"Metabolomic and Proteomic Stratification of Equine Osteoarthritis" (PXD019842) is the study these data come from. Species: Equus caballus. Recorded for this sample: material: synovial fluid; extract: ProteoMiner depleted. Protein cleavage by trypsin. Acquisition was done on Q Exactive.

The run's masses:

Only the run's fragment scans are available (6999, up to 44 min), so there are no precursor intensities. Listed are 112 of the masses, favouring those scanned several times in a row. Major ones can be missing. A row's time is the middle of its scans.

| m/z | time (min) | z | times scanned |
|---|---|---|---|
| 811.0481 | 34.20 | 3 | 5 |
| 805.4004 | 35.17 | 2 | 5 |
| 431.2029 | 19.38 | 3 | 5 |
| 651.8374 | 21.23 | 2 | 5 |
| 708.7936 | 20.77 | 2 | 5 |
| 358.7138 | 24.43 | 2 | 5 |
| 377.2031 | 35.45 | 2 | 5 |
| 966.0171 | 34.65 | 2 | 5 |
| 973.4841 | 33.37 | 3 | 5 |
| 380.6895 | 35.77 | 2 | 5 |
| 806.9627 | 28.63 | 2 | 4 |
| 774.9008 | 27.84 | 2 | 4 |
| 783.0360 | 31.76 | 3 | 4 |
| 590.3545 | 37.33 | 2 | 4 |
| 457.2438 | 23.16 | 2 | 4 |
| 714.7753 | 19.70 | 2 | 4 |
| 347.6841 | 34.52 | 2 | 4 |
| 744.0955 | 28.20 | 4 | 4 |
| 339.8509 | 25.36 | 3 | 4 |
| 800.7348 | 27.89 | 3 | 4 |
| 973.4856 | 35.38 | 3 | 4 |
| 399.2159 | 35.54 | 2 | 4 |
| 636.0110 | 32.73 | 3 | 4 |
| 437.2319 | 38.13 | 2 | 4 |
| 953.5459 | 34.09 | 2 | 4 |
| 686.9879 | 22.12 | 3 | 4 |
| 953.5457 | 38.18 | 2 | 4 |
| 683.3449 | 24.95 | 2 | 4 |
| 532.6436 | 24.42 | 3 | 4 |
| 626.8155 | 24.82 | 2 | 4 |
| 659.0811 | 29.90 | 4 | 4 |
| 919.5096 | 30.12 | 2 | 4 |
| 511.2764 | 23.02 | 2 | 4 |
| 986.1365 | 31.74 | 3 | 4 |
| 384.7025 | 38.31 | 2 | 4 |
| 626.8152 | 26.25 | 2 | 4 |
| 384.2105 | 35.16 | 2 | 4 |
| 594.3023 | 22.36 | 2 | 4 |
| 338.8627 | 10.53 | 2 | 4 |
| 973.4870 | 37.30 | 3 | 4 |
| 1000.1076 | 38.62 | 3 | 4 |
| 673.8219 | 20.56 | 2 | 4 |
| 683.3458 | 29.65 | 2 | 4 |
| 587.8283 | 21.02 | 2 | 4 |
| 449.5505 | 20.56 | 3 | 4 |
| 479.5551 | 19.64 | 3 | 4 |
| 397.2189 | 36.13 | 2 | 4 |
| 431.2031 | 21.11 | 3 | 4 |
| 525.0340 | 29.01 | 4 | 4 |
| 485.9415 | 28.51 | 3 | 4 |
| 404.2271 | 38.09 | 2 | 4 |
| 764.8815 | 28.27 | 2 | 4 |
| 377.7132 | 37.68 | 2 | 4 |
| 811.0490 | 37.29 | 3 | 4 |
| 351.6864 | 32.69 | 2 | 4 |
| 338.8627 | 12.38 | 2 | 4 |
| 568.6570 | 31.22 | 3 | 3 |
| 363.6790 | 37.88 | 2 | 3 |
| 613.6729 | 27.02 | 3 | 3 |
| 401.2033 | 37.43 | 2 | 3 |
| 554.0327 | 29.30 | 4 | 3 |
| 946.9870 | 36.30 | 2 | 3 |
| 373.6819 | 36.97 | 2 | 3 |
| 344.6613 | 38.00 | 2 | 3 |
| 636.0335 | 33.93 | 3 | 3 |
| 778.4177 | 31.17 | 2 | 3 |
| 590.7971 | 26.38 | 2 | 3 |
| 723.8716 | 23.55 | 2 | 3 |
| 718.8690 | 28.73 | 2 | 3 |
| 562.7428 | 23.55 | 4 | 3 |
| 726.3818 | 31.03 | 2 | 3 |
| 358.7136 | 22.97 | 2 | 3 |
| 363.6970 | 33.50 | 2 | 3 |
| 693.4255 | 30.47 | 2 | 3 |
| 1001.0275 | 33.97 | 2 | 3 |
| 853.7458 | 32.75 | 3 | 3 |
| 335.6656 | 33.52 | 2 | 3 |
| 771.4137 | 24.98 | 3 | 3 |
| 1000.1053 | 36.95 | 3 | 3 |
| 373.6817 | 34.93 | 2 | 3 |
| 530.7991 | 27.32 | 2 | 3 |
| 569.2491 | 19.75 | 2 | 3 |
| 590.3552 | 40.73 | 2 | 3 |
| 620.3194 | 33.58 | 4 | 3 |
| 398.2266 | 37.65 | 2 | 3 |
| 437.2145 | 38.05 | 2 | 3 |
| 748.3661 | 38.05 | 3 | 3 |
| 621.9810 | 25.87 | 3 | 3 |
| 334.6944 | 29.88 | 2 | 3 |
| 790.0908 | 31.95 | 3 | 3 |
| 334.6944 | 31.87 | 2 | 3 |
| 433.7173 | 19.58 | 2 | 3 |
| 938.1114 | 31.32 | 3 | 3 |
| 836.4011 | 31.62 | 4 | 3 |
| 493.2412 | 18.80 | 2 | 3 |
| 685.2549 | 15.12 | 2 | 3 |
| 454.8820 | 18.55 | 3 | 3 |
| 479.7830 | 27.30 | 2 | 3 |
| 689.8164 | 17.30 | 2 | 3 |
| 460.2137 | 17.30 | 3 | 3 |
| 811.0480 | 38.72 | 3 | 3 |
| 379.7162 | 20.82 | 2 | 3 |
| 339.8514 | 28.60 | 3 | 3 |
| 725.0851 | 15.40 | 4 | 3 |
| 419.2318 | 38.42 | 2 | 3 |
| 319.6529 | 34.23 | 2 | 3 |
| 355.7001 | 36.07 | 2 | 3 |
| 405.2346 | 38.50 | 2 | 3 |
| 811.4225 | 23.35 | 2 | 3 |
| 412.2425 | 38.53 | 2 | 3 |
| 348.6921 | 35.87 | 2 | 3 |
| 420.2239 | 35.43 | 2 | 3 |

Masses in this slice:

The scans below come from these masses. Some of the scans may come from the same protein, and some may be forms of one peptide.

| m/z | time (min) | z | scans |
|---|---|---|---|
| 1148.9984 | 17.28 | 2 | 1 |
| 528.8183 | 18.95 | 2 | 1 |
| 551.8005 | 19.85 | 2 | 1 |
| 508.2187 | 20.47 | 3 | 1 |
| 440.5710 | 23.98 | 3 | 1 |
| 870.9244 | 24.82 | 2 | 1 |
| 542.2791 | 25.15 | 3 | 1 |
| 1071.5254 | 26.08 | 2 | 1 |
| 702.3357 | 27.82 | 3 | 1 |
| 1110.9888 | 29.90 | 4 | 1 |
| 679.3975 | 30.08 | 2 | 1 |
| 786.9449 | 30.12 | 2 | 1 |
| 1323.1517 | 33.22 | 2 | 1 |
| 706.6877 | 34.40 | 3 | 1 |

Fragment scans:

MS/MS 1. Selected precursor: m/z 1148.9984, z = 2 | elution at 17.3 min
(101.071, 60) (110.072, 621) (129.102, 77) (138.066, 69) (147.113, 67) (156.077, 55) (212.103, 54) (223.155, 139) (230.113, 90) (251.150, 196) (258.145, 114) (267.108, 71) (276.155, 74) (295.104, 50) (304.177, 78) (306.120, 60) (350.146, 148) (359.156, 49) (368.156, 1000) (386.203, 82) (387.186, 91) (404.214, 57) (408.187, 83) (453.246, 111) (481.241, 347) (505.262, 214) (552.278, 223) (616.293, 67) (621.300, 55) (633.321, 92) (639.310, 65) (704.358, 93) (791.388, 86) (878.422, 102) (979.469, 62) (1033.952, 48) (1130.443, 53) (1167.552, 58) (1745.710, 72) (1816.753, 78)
Fragment matches: 368.16 (b3); 110.07 (Imm-H); 481.24 (b4); 552.28 (b5); 505.26 (y4); 251.15 (internal HL); 350.15 (b3-H2O); 223.16 (internal HL-CO); 258.15 (y2-H2O); 453.25 (a4); 878.42 (y8); 704.36 (y6); 633.32 (y5); 387.19 (y3-NH3); 230.11 (internal QT); 791.39 (y7); 386.20 (y3-H2O); 1816.75 (y17); 129.10 (y1-H2O); 276.16 (y2); 1745.71 (y16); 267.11 (internal EH); 616.29 (y5-NH3); 147.11 (y1); 639.31 (b6); 979.47 (y9); 101.07 (Imm-Q); 1167.55 (y11); 404.21 (y3); 621.30 (b6-H2O); 212.10 (internal QT-H2O); 1130.44 (b10); 359.16 (internal TQE); 1033.95 (y19^2)
Suggested sequence: TEHLASC[Carbamidomethyl]SEDSTTSSAQTQEK - almost certain
Source protein: Thiol proteinase inhibitor (KNG1, A0A5F5PUE2)

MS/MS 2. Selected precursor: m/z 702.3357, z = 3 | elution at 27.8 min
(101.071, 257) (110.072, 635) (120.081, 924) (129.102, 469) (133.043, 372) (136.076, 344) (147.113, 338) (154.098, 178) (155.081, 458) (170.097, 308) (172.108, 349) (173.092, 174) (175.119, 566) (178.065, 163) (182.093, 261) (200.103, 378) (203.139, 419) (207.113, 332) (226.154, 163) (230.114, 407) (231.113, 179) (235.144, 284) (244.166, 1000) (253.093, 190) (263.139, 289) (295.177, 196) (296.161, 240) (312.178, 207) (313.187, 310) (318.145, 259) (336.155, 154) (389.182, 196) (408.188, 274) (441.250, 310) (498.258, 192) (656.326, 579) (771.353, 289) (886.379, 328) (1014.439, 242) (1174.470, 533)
Fragment matches: 120.08 (Imm-F); 110.07 (Imm-H); 656.33 (y5); 175.12 (y1); 1174.47 (y9); 155.08 (internal TA-H2O); 200.10 (b2); 133.04 (Imm-C(cam)); 172.11 (a2); 886.38 (y7); 313.19 (b3); 771.35 (y6); 182.09 (b2-H2O); 318.15 (internal SFT-H2O); 101.07 (a1); 1014.44 (y8); 296.16 (b3-NH3); 312.18 (y2); 295.18 (b3-H2O); 498.26 (y3); 173.09 (internal TA); 336.16 (internal SFT)
Suggested sequence: QALLSFTAVC[Carbamidomethyl]QDDGTWHR - almost certain
Source protein: Complement C1r subcomponent (C1R, F6Z5L1)

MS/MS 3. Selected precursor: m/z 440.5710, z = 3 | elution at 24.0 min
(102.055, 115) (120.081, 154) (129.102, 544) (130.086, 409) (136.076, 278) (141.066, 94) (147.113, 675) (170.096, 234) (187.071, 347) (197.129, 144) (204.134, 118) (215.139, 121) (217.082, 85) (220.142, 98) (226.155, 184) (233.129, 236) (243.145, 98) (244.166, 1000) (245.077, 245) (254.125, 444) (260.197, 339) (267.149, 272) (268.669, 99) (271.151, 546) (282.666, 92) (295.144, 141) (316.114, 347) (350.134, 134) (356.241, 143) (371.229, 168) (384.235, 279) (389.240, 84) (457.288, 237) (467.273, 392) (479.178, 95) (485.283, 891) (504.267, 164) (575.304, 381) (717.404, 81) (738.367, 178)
Fragment matches: 485.28 (b4); 147.11 (y1); 271.15 (b2); 129.10 (y1-H2O); 254.13 (b2-NH3); 130.09 (y1-NH3); 467.27 (b4-H2O); 575.30 (y5); 187.07 (internal AD); 316.11 (internal ADE); 260.20 (y2); 384.24 (b3); 136.08 (Imm-Y); 245.08 (internal DE); 457.29 (a4); 738.37 (y6); 371.23 (y3-H2O); 504.27 (y4); 197.13 (internal LT-H2O); 356.24 (a3); 350.13 (internal YAD); 215.14 (internal LT); 102.06 (Imm-E); 243.15 (b4^2); 479.18 (internal YADE); 282.67 (b5-H2O^2); 217.08 (internal DE-CO); 389.24 (y3)
Suggested sequence: NRLTPYADELK - almost certain
Source protein: Apolipoprotein A-IV (APOA4, A0A5F5PEE6)

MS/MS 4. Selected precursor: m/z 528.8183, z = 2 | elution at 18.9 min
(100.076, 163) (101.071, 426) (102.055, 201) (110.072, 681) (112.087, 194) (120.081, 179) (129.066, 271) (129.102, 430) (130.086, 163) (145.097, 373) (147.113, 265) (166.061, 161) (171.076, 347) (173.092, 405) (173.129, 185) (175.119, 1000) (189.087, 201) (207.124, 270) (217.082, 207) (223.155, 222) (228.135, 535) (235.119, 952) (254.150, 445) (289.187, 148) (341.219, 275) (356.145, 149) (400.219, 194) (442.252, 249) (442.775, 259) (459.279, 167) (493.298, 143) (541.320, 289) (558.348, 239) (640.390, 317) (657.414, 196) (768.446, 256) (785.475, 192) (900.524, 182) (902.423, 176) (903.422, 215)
Fragment matches: 175.12 (y1); 228.14 (internal VAG); 254.15 (b3-H2O); 101.07 (Imm-Q); 173.09 (b2); 145.10 (a2); 640.39 (y6-NH3); 541.32 (y5-NH3); 442.78 (y8^2); 768.45 (y7-NH3); 442.25 (y4-NH3); 558.35 (y5); 657.41 (y6); 112.09 (Imm-R-NH3); 400.22 (b4); 785.48 (y7); 459.28 (y4); 493.30 (y9^2)
Suggested sequence: ATVQVVAGRR - almost certain
Source protein: Thiol proteinase inhibitor (KNG1, A0A5F5PUE2)

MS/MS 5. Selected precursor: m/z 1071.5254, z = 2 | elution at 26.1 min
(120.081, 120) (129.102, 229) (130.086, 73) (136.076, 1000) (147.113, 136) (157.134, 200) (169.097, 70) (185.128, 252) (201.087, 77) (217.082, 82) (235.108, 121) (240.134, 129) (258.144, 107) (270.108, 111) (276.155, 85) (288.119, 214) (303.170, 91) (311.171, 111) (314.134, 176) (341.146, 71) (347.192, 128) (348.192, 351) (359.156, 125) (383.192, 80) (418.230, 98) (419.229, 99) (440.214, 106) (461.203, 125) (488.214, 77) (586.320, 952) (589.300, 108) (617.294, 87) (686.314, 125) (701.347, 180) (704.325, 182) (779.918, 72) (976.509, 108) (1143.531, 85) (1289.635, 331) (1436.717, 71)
Fragment matches: 136.08 (Imm-Y); 586.32 (y6); 348.19 (b3); 1289.64 (y12); 185.13 (b2); 129.10 (y1-H2O); 288.12 (internal ASE); 157.13 (a2); 704.33 (internal PTDFKD); 701.35 (y7); 314.13 (internal PTD); 147.11 (y1); 240.13 (internal PAA); 347.19 (y3); 461.20 (internal FPTD); 359.16 (internal ASEA); 235.11 (internal YA); 120.08 (Imm-F); 270.11 (internal ASE-H2O); 311.17 (internal PAAA); 976.51 (y9); 589.30 (internal PTDFK); 258.14 (y2-H2O); 440.21 (internal PAAAE); 419.23 (b4); 418.23 (y4); 617.29 (b6-H2O); 276.16 (y2); 217.08 (internal SE); 201.09 (internal EA); 130.09 (y1-NH3); 1436.72 (y13); 169.10 (internal PA)
Suggested sequence: ALYASEAFPTDFKDPAAAEK - almost certain
Source protein: Serpin family A member 3 (SERPINA3, F6ZLR1)

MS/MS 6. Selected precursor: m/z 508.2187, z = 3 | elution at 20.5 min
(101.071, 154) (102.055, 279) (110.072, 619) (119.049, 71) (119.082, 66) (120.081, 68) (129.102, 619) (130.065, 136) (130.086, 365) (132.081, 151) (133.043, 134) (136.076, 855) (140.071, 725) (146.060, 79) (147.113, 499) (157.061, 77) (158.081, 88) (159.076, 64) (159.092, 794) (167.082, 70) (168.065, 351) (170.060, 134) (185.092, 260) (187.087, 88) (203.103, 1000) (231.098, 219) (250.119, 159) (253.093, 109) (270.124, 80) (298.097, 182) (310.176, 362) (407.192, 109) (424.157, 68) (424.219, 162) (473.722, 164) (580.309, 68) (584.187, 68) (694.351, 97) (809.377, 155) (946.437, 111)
Fragment matches: 203.10 (a2); 136.08 (Imm-Y); 159.09 (Imm-W); 110.07 (Imm-H); 129.10 (y1-H2O); 147.11 (y1); 130.09 (y1-NH3); 310.18 (y2); 102.06 (Imm-E); 231.10 (b2); 298.10 (internal C[Carbamidomethyl]H); 473.72 (y8^2); 424.22 (y3); 809.38 (y7); 133.04 (Imm-C(cam)); 946.44 (y8); 407.19 (y3-NH3); 253.09 (internal HD); 694.35 (y6); 424.16 (internal HDNG); 580.31 (y5)
Suggested sequence: TEWC[Carbamidomethyl]HDNGVNYK - almost certain
Source protein: a variant or close relative of Fibronectin (FN1, Q28377)

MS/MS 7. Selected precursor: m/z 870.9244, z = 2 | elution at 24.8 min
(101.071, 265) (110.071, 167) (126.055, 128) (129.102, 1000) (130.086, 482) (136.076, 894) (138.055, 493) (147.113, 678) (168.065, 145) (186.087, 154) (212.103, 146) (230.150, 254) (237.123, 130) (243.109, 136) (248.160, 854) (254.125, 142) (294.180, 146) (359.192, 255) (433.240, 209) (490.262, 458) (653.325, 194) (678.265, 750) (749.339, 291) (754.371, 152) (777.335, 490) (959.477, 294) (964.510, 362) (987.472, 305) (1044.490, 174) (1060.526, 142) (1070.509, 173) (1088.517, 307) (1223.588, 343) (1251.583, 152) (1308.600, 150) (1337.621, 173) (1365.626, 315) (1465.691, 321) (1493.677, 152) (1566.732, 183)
Fragment matches: 129.10 (y1-H2O); 136.08 (Imm-Y); 248.16 (y2); 678.27 (b5); 147.11 (y1); 777.34 (b6); 130.09 (y1-NH3); 490.26 (y5); 964.51 (y9); 1223.59 (a10); 1465.69 (a13); 1365.63 (b12); 1088.52 (b9); 987.47 (b8); 959.48 (a8); 749.34 (a6); 101.07 (Imm-Q); 359.19 (y3-NH3); 230.15 (y2-H2O); 433.24 (y4); 653.33 (y6); 1337.62 (a12); 1070.51 (b9-H2O); 186.09 (internal GQ); 1251.58 (b10); 1493.68 (b13); 754.37 (y7); 1308.60 (b11); 1060.53 (a9); 243.11 (internal GGQ)
Suggested sequence: C[Pyro-carbamidomethyl]YTNRVPLTYGGQTK - more likely than not
Source protein: Joining chain of multimeric IgA and IgM (A0A9L0RV55), if the peptide is right

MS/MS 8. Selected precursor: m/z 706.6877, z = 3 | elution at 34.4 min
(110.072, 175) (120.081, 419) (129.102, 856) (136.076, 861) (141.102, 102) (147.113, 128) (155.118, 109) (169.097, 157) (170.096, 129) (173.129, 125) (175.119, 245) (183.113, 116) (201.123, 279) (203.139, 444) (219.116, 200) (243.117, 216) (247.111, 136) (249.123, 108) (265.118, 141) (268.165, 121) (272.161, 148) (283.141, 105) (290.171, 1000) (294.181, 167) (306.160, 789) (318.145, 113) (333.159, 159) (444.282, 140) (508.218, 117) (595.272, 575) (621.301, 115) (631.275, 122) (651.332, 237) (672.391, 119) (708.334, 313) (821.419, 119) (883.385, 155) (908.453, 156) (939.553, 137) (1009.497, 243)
Fragment matches: 136.08 (Imm-Y); 306.16 (y2); 708.33 (y6); 175.12 (y1); 1009.50 (y9); 219.12 (a2); 908.45 (y8); 883.39 (b8); 247.11 (b2); 631.28 (b6-H2O); 821.42 (y7); 508.22 (y4); 183.11 (b2-CH4SO); 621.30 (y5)
Suggested sequence: M[Oxidation]VETTAYALLTSLSLSDMR - almost certain
Source protein: Complement C5 (C5, A0A9L0RMF3)

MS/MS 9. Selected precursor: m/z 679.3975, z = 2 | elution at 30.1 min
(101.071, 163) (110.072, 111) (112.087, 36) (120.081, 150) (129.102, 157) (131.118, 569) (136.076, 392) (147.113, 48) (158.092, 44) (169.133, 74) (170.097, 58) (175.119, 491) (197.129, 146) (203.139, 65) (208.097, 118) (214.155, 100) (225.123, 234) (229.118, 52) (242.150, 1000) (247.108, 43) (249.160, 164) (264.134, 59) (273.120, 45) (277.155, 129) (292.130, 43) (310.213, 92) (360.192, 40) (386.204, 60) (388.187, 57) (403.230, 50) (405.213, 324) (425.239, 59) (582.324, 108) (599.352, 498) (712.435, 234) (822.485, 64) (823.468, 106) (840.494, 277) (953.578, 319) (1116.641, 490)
Fragment matches: 242.15 (b2); 599.35 (y5); 175.12 (y1); 1116.64 (y9); 136.08 (Imm-Y); 405.21 (b3); 953.58 (y8); 840.49 (y7); 225.12 (b2-NH3); 712.44 (y6); 249.16 (internal YL-CO); 101.07 (Imm-Q); 197.13 (internal PV); 277.16 (internal YL); 582.32 (y5-NH3); 823.47 (y7-NH3); 214.16 (a2); 310.21 (internal LPV); 169.13 (internal PV-CO); 822.49 (y7-H2O); 386.20 (y3-NH3); 264.13 (internal QY-CO); 425.24 (internal PVLD); 388.19 (b3-NH3); 229.12 (internal LD); 403.23 (y3); 273.12 (y2-NH3); 158.09 (y1-NH3); 292.13 (internal QY); 112.09 (Imm-R-NH3)
Suggested sequence: LQYLQLPVLDR - almost certain
Source protein: Complement factor D (A0A3Q2LBP6)

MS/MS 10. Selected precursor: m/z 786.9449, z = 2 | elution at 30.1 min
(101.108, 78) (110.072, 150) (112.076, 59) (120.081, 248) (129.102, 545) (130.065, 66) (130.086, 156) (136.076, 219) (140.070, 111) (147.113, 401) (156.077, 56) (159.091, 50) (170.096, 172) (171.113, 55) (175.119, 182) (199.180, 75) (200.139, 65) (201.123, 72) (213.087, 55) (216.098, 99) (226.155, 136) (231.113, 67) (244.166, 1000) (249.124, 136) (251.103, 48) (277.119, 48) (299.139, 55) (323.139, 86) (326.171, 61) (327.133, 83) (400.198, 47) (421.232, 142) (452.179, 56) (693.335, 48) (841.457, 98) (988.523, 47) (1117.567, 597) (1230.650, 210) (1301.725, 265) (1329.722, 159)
Fragment matches: 244.17 (y2); 1117.57 (b9); 129.10 (y1-H2O); 147.11 (y1); 1301.73 (a11); 120.08 (Imm-F); 136.08 (Imm-Y); 1230.65 (b10); 1329.72 (b11); 130.09 (y1-NH3); 249.12 (a2); 226.16 (y2-H2O); 101.11 (Imm-K); 326.17 (internal PLD); 693.34 (b5); 277.12 (b2)
Suggested sequence: EFPYRVPLDLVPK - almost certain
Source protein: Complement C5 (C5, A0A9L0RMF3)

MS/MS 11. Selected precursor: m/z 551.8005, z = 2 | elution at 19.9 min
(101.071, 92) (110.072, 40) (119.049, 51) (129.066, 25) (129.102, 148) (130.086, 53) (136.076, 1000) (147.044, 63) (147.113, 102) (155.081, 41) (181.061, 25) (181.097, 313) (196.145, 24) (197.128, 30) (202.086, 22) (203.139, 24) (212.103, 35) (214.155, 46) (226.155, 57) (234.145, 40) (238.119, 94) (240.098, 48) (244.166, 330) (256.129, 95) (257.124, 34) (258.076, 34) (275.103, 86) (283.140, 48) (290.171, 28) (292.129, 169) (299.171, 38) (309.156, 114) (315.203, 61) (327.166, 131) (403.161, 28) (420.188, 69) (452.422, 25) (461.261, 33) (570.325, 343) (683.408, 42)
Fragment matches: 136.08 (Imm-Y); 570.33 (y6); 244.17 (y2); 292.13 (b2); 129.10 (y1-H2O); 327.17 (internal PGTA); 147.11 (y1); 256.13 (internal PGT); 238.12 (internal PGT-H2O); 101.07 (Imm-Q); 275.10 (b2-NH3); 420.19 (b3); 315.20 (y3); 226.16 (y2-H2O); 130.09 (y1-NH3); 683.41 (y7); 155.08 (internal PG); 257.12 (internal QQ); 461.26 (y9-H2O^2); 403.16 (b3-NH3)
Suggested sequence: YQQIPGTAPK - almost certain
Source protein: Immmunoglobulin lambda light chain variable region (IGL, A0A0A1E6L5)

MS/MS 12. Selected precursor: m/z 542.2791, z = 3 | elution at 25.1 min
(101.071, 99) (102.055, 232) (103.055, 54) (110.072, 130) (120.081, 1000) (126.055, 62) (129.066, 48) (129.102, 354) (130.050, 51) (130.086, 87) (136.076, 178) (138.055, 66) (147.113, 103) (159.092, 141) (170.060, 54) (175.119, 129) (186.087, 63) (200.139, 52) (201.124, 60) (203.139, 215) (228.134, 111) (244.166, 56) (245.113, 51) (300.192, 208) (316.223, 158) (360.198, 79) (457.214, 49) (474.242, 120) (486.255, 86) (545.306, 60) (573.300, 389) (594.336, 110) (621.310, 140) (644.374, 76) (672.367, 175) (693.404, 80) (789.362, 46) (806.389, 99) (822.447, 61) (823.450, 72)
Fragment matches: 120.08 (Imm-F); 573.30 (b5); 102.06 (Imm-E); 672.37 (b6); 621.31 (y5); 175.12 (y1); 474.24 (y4); 101.07 (Imm-Q); 806.39 (y7); 360.20 (y3); 644.37 (a6); 186.09 (internal GQ); 201.12 (internal SI); 545.31 (a5); 457.21 (y4-NH3); 789.36 (y7-NH3)
Suggested sequence: SRSIEVFGQFNGQR - almost certain
Source protein: Complement component C9 (C9, P48770)

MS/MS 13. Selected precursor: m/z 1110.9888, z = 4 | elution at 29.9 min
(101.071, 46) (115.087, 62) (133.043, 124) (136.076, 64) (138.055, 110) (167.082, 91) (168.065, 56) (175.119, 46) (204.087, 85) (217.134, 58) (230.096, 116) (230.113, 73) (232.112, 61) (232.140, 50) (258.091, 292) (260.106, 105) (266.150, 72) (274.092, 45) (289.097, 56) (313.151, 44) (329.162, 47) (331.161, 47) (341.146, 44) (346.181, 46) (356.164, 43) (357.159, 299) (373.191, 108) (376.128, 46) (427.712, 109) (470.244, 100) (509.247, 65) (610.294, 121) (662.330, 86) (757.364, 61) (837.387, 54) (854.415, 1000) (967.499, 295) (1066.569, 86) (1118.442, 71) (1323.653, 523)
Fragment matches: 854.42 (y7); 1323.65 (y11); 357.16 (internal PC[Carbamidomethyl]V); 967.50 (y8); 258.09 (internal PC[Carbamidomethyl]); 133.04 (Imm-C(cam)); 610.29 (y5); 230.10 (internal PC[Carbamidomethyl]-CO); 427.71 (y7^2); 373.19 (b3); 260.11 (b2); 470.24 (internal PC[Carbamidomethyl]VL); 662.33 (y11^2); 1066.57 (y9); 230.11 (internal TQ); 1118.44 (b10-NH3); 509.25 (y4); 136.08 (Imm-Y); 232.11 (a2); 757.36 (y6); 289.10 (internal C[Carbamidomethyl]Q); 837.39 (y7-NH3); 232.14 (y2); 331.16 (internal TQT); 175.12 (y1); 346.18 (y3); 376.13 (internal SC[Carbamidomethyl]Q); 101.07 (a1); 313.15 (internal TQT-H2O); 356.16 (b3-NH3)
Suggested sequence: QMLC[Carbamidomethyl]TC[Carbamidomethyl]LGNGVSC[Carbamidomethyl]QETAVTQTYGGNSNGEPC[Carbamidomethyl]VLPFTYNGR - highly likely
Source protein: Fibronectin (FN1, Q28377)

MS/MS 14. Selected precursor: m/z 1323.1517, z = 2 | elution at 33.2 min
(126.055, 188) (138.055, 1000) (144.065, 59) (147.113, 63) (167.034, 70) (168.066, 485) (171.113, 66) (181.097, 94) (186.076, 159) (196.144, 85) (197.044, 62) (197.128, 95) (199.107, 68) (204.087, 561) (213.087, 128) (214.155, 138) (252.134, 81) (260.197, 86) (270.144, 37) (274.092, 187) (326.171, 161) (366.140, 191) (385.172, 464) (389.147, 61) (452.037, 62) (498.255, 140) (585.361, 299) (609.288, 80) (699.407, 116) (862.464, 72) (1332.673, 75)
Fragment matches: 585.36 (y5); 214.16 (a2); 699.41 (y6); 260.20 (y2); 609.29 (b6-NH3); 1332.67 (y12); 862.46 (y7); 147.11 (y1)
Suggested sequence: QLPTADLMQEWGDAVQYNPDIIK - highly likely
Source protein: Complement component C8 beta chain (C8B, A0A3Q2LBD1)

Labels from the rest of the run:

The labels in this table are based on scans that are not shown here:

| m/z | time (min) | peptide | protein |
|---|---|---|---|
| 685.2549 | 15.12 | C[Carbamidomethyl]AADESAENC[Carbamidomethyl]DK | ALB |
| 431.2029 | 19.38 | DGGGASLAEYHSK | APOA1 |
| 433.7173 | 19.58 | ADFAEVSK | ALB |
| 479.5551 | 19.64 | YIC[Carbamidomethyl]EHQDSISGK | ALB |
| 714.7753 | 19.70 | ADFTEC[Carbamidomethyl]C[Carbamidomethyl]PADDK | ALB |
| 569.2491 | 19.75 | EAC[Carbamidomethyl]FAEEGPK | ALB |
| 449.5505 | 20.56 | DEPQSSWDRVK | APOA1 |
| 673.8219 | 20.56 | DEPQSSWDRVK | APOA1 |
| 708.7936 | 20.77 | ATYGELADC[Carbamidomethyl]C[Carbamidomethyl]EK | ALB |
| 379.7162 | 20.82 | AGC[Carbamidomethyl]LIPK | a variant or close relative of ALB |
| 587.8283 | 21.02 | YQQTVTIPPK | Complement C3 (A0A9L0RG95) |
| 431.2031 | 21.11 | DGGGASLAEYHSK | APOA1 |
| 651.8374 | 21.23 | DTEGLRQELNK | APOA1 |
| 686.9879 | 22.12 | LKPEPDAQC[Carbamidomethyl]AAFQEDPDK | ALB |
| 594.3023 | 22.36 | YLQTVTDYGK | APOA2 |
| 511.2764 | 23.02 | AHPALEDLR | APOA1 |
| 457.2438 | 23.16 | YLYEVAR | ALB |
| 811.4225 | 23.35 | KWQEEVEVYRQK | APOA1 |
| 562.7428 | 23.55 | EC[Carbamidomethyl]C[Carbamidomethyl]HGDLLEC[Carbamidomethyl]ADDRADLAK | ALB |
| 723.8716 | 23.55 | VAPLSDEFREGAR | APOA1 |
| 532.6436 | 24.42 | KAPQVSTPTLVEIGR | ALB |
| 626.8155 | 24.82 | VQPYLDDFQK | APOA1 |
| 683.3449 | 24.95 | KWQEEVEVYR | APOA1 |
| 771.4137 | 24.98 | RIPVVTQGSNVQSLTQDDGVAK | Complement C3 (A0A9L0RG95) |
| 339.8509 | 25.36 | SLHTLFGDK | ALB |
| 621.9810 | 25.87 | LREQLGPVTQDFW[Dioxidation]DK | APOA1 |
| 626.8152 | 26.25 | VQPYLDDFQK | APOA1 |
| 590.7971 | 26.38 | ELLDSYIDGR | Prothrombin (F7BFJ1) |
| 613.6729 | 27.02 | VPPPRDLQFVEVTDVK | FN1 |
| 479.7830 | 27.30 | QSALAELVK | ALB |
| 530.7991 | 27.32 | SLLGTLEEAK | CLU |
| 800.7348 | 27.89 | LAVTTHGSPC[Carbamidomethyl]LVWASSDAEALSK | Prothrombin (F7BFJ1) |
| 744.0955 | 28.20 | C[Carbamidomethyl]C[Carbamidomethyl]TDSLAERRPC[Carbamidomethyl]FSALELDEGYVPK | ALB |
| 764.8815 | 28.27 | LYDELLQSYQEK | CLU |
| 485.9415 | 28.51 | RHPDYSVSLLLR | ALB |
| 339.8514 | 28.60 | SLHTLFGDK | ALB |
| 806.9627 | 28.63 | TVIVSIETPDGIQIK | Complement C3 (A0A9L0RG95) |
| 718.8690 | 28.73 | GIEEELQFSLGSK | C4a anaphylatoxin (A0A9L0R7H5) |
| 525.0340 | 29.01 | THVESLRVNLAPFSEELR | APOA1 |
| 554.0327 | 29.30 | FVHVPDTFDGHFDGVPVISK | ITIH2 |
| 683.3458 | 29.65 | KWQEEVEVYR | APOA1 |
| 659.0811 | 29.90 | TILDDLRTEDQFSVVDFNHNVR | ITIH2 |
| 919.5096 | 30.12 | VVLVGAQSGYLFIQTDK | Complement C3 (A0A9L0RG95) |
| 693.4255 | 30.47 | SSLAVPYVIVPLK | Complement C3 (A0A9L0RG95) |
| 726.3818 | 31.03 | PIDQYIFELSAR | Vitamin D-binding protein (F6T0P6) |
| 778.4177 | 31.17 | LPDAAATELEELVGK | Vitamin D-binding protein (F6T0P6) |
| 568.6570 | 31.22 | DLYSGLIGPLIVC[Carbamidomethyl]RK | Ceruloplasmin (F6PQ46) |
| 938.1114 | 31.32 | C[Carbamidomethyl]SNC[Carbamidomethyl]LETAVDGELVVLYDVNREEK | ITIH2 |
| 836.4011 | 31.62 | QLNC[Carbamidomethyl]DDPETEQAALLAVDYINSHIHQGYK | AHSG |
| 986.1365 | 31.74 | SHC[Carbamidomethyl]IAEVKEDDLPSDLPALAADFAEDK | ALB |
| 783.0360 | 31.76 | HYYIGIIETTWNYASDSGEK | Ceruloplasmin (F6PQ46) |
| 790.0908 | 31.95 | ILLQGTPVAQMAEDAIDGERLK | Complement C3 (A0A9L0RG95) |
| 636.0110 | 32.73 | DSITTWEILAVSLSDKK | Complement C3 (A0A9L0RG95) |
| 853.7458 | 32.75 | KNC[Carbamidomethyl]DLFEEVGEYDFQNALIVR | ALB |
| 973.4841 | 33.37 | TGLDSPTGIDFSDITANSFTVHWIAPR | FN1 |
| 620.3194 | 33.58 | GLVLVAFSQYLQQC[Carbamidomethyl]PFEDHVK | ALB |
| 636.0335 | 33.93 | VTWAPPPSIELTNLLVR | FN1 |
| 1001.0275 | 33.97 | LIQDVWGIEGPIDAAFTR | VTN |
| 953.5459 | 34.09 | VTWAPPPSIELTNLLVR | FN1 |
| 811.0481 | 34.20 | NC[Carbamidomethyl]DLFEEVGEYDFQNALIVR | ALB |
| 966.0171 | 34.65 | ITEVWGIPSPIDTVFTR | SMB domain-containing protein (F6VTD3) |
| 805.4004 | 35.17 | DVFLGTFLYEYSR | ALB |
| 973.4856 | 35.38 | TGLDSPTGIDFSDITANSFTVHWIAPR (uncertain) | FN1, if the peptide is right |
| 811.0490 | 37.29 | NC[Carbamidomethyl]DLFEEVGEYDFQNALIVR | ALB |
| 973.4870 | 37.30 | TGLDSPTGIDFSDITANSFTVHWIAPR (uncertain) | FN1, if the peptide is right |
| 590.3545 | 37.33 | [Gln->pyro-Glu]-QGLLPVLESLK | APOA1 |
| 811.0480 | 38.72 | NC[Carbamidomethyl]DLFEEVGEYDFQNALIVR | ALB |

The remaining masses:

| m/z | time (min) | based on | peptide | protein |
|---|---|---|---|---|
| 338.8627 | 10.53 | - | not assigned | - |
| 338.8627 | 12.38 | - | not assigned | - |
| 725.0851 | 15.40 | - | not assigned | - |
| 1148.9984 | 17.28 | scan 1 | TEHLASC[Carbamidomethyl]SEDSTTSSAQTQEK | KNG1 |
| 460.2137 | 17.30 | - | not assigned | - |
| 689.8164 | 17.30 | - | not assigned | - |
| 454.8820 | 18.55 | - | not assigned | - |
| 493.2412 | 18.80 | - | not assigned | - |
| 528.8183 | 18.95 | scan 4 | ATVQVVAGRR | KNG1 |
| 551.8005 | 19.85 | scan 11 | YQQIPGTAPK | IGL |
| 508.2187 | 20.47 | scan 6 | TEWC[Carbamidomethyl]HDNGVNYK | a variant or close relative of FN1 |
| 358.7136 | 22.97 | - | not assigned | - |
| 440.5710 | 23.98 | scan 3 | NRLTPYADELK | APOA4 |
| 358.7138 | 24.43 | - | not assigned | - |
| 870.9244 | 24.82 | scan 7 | C[Pyro-carbamidomethyl]YTNRVPLTYGGQTK (uncertain) | Joining chain of multimeric IgA and IgM (A0A9L0RV55), if the peptide is right |
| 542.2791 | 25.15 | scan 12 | SRSIEVFGQFNGQR | C9 |
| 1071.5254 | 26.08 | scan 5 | ALYASEAFPTDFKDPAAAEK | SERPINA3 |
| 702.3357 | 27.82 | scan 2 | QALLSFTAVC[Carbamidomethyl]QDDGTWHR | C1R |
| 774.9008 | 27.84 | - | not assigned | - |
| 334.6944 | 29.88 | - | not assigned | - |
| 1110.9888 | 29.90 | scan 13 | QMLC[Carbamidomethyl]TC[Carbamidomethyl]LGNGVSC[Carbamidomethyl]QETAVTQTYGGNSNGEPC[Carbamidomethyl]VLPFTYNGR | FN1 |
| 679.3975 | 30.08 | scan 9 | LQYLQLPVLDR | Complement factor D (A0A3Q2LBP6) |
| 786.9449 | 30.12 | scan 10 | EFPYRVPLDLVPK | Complement C5 (A0A9L0RMF3) |
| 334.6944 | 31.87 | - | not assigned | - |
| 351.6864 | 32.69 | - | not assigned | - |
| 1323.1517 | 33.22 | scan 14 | QLPTADLMQEWGDAVQYNPDIIK | C8B |
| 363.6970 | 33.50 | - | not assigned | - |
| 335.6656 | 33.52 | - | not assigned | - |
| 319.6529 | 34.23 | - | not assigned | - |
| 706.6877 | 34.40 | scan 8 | M[Oxidation]VETTAYALLTSLSLSDMR | Complement C5 (A0A9L0RMF3) |
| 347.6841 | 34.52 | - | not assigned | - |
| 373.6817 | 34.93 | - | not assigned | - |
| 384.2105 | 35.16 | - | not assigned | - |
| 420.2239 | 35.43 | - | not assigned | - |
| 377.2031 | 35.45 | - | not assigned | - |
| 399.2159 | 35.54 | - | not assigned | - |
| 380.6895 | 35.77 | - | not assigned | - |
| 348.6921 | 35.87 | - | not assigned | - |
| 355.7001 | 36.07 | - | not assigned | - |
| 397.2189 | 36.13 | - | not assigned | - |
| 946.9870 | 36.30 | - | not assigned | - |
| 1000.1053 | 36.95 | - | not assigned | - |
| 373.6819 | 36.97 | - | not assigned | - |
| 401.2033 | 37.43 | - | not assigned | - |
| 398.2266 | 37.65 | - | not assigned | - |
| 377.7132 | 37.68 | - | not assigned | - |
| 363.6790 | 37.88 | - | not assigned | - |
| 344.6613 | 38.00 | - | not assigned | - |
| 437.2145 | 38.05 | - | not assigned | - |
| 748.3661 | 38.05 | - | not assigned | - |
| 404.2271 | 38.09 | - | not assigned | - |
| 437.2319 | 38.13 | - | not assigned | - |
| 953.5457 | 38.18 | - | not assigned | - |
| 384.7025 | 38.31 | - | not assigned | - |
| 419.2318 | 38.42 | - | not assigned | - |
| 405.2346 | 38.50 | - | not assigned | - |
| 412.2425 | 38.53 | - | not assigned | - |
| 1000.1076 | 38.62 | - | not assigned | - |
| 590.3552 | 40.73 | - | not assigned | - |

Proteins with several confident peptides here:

- Scans 1 and 4: 2 peptides of Thiol proteinase inhibitor (KNG1, A0A5F5PUE2). These scans cover residues 309-318 and 533-553 of its 653 residues.
- Scans 6 and 13: 2 peptides of Fibronectin (FN1, Q28377) or of its close relatives.
- Scans 8 and 10: 2 peptides of Complement C5 (C5, A0A9L0RMF3). These scans cover residues 958-970 and 1247-1265 of its 1679 residues.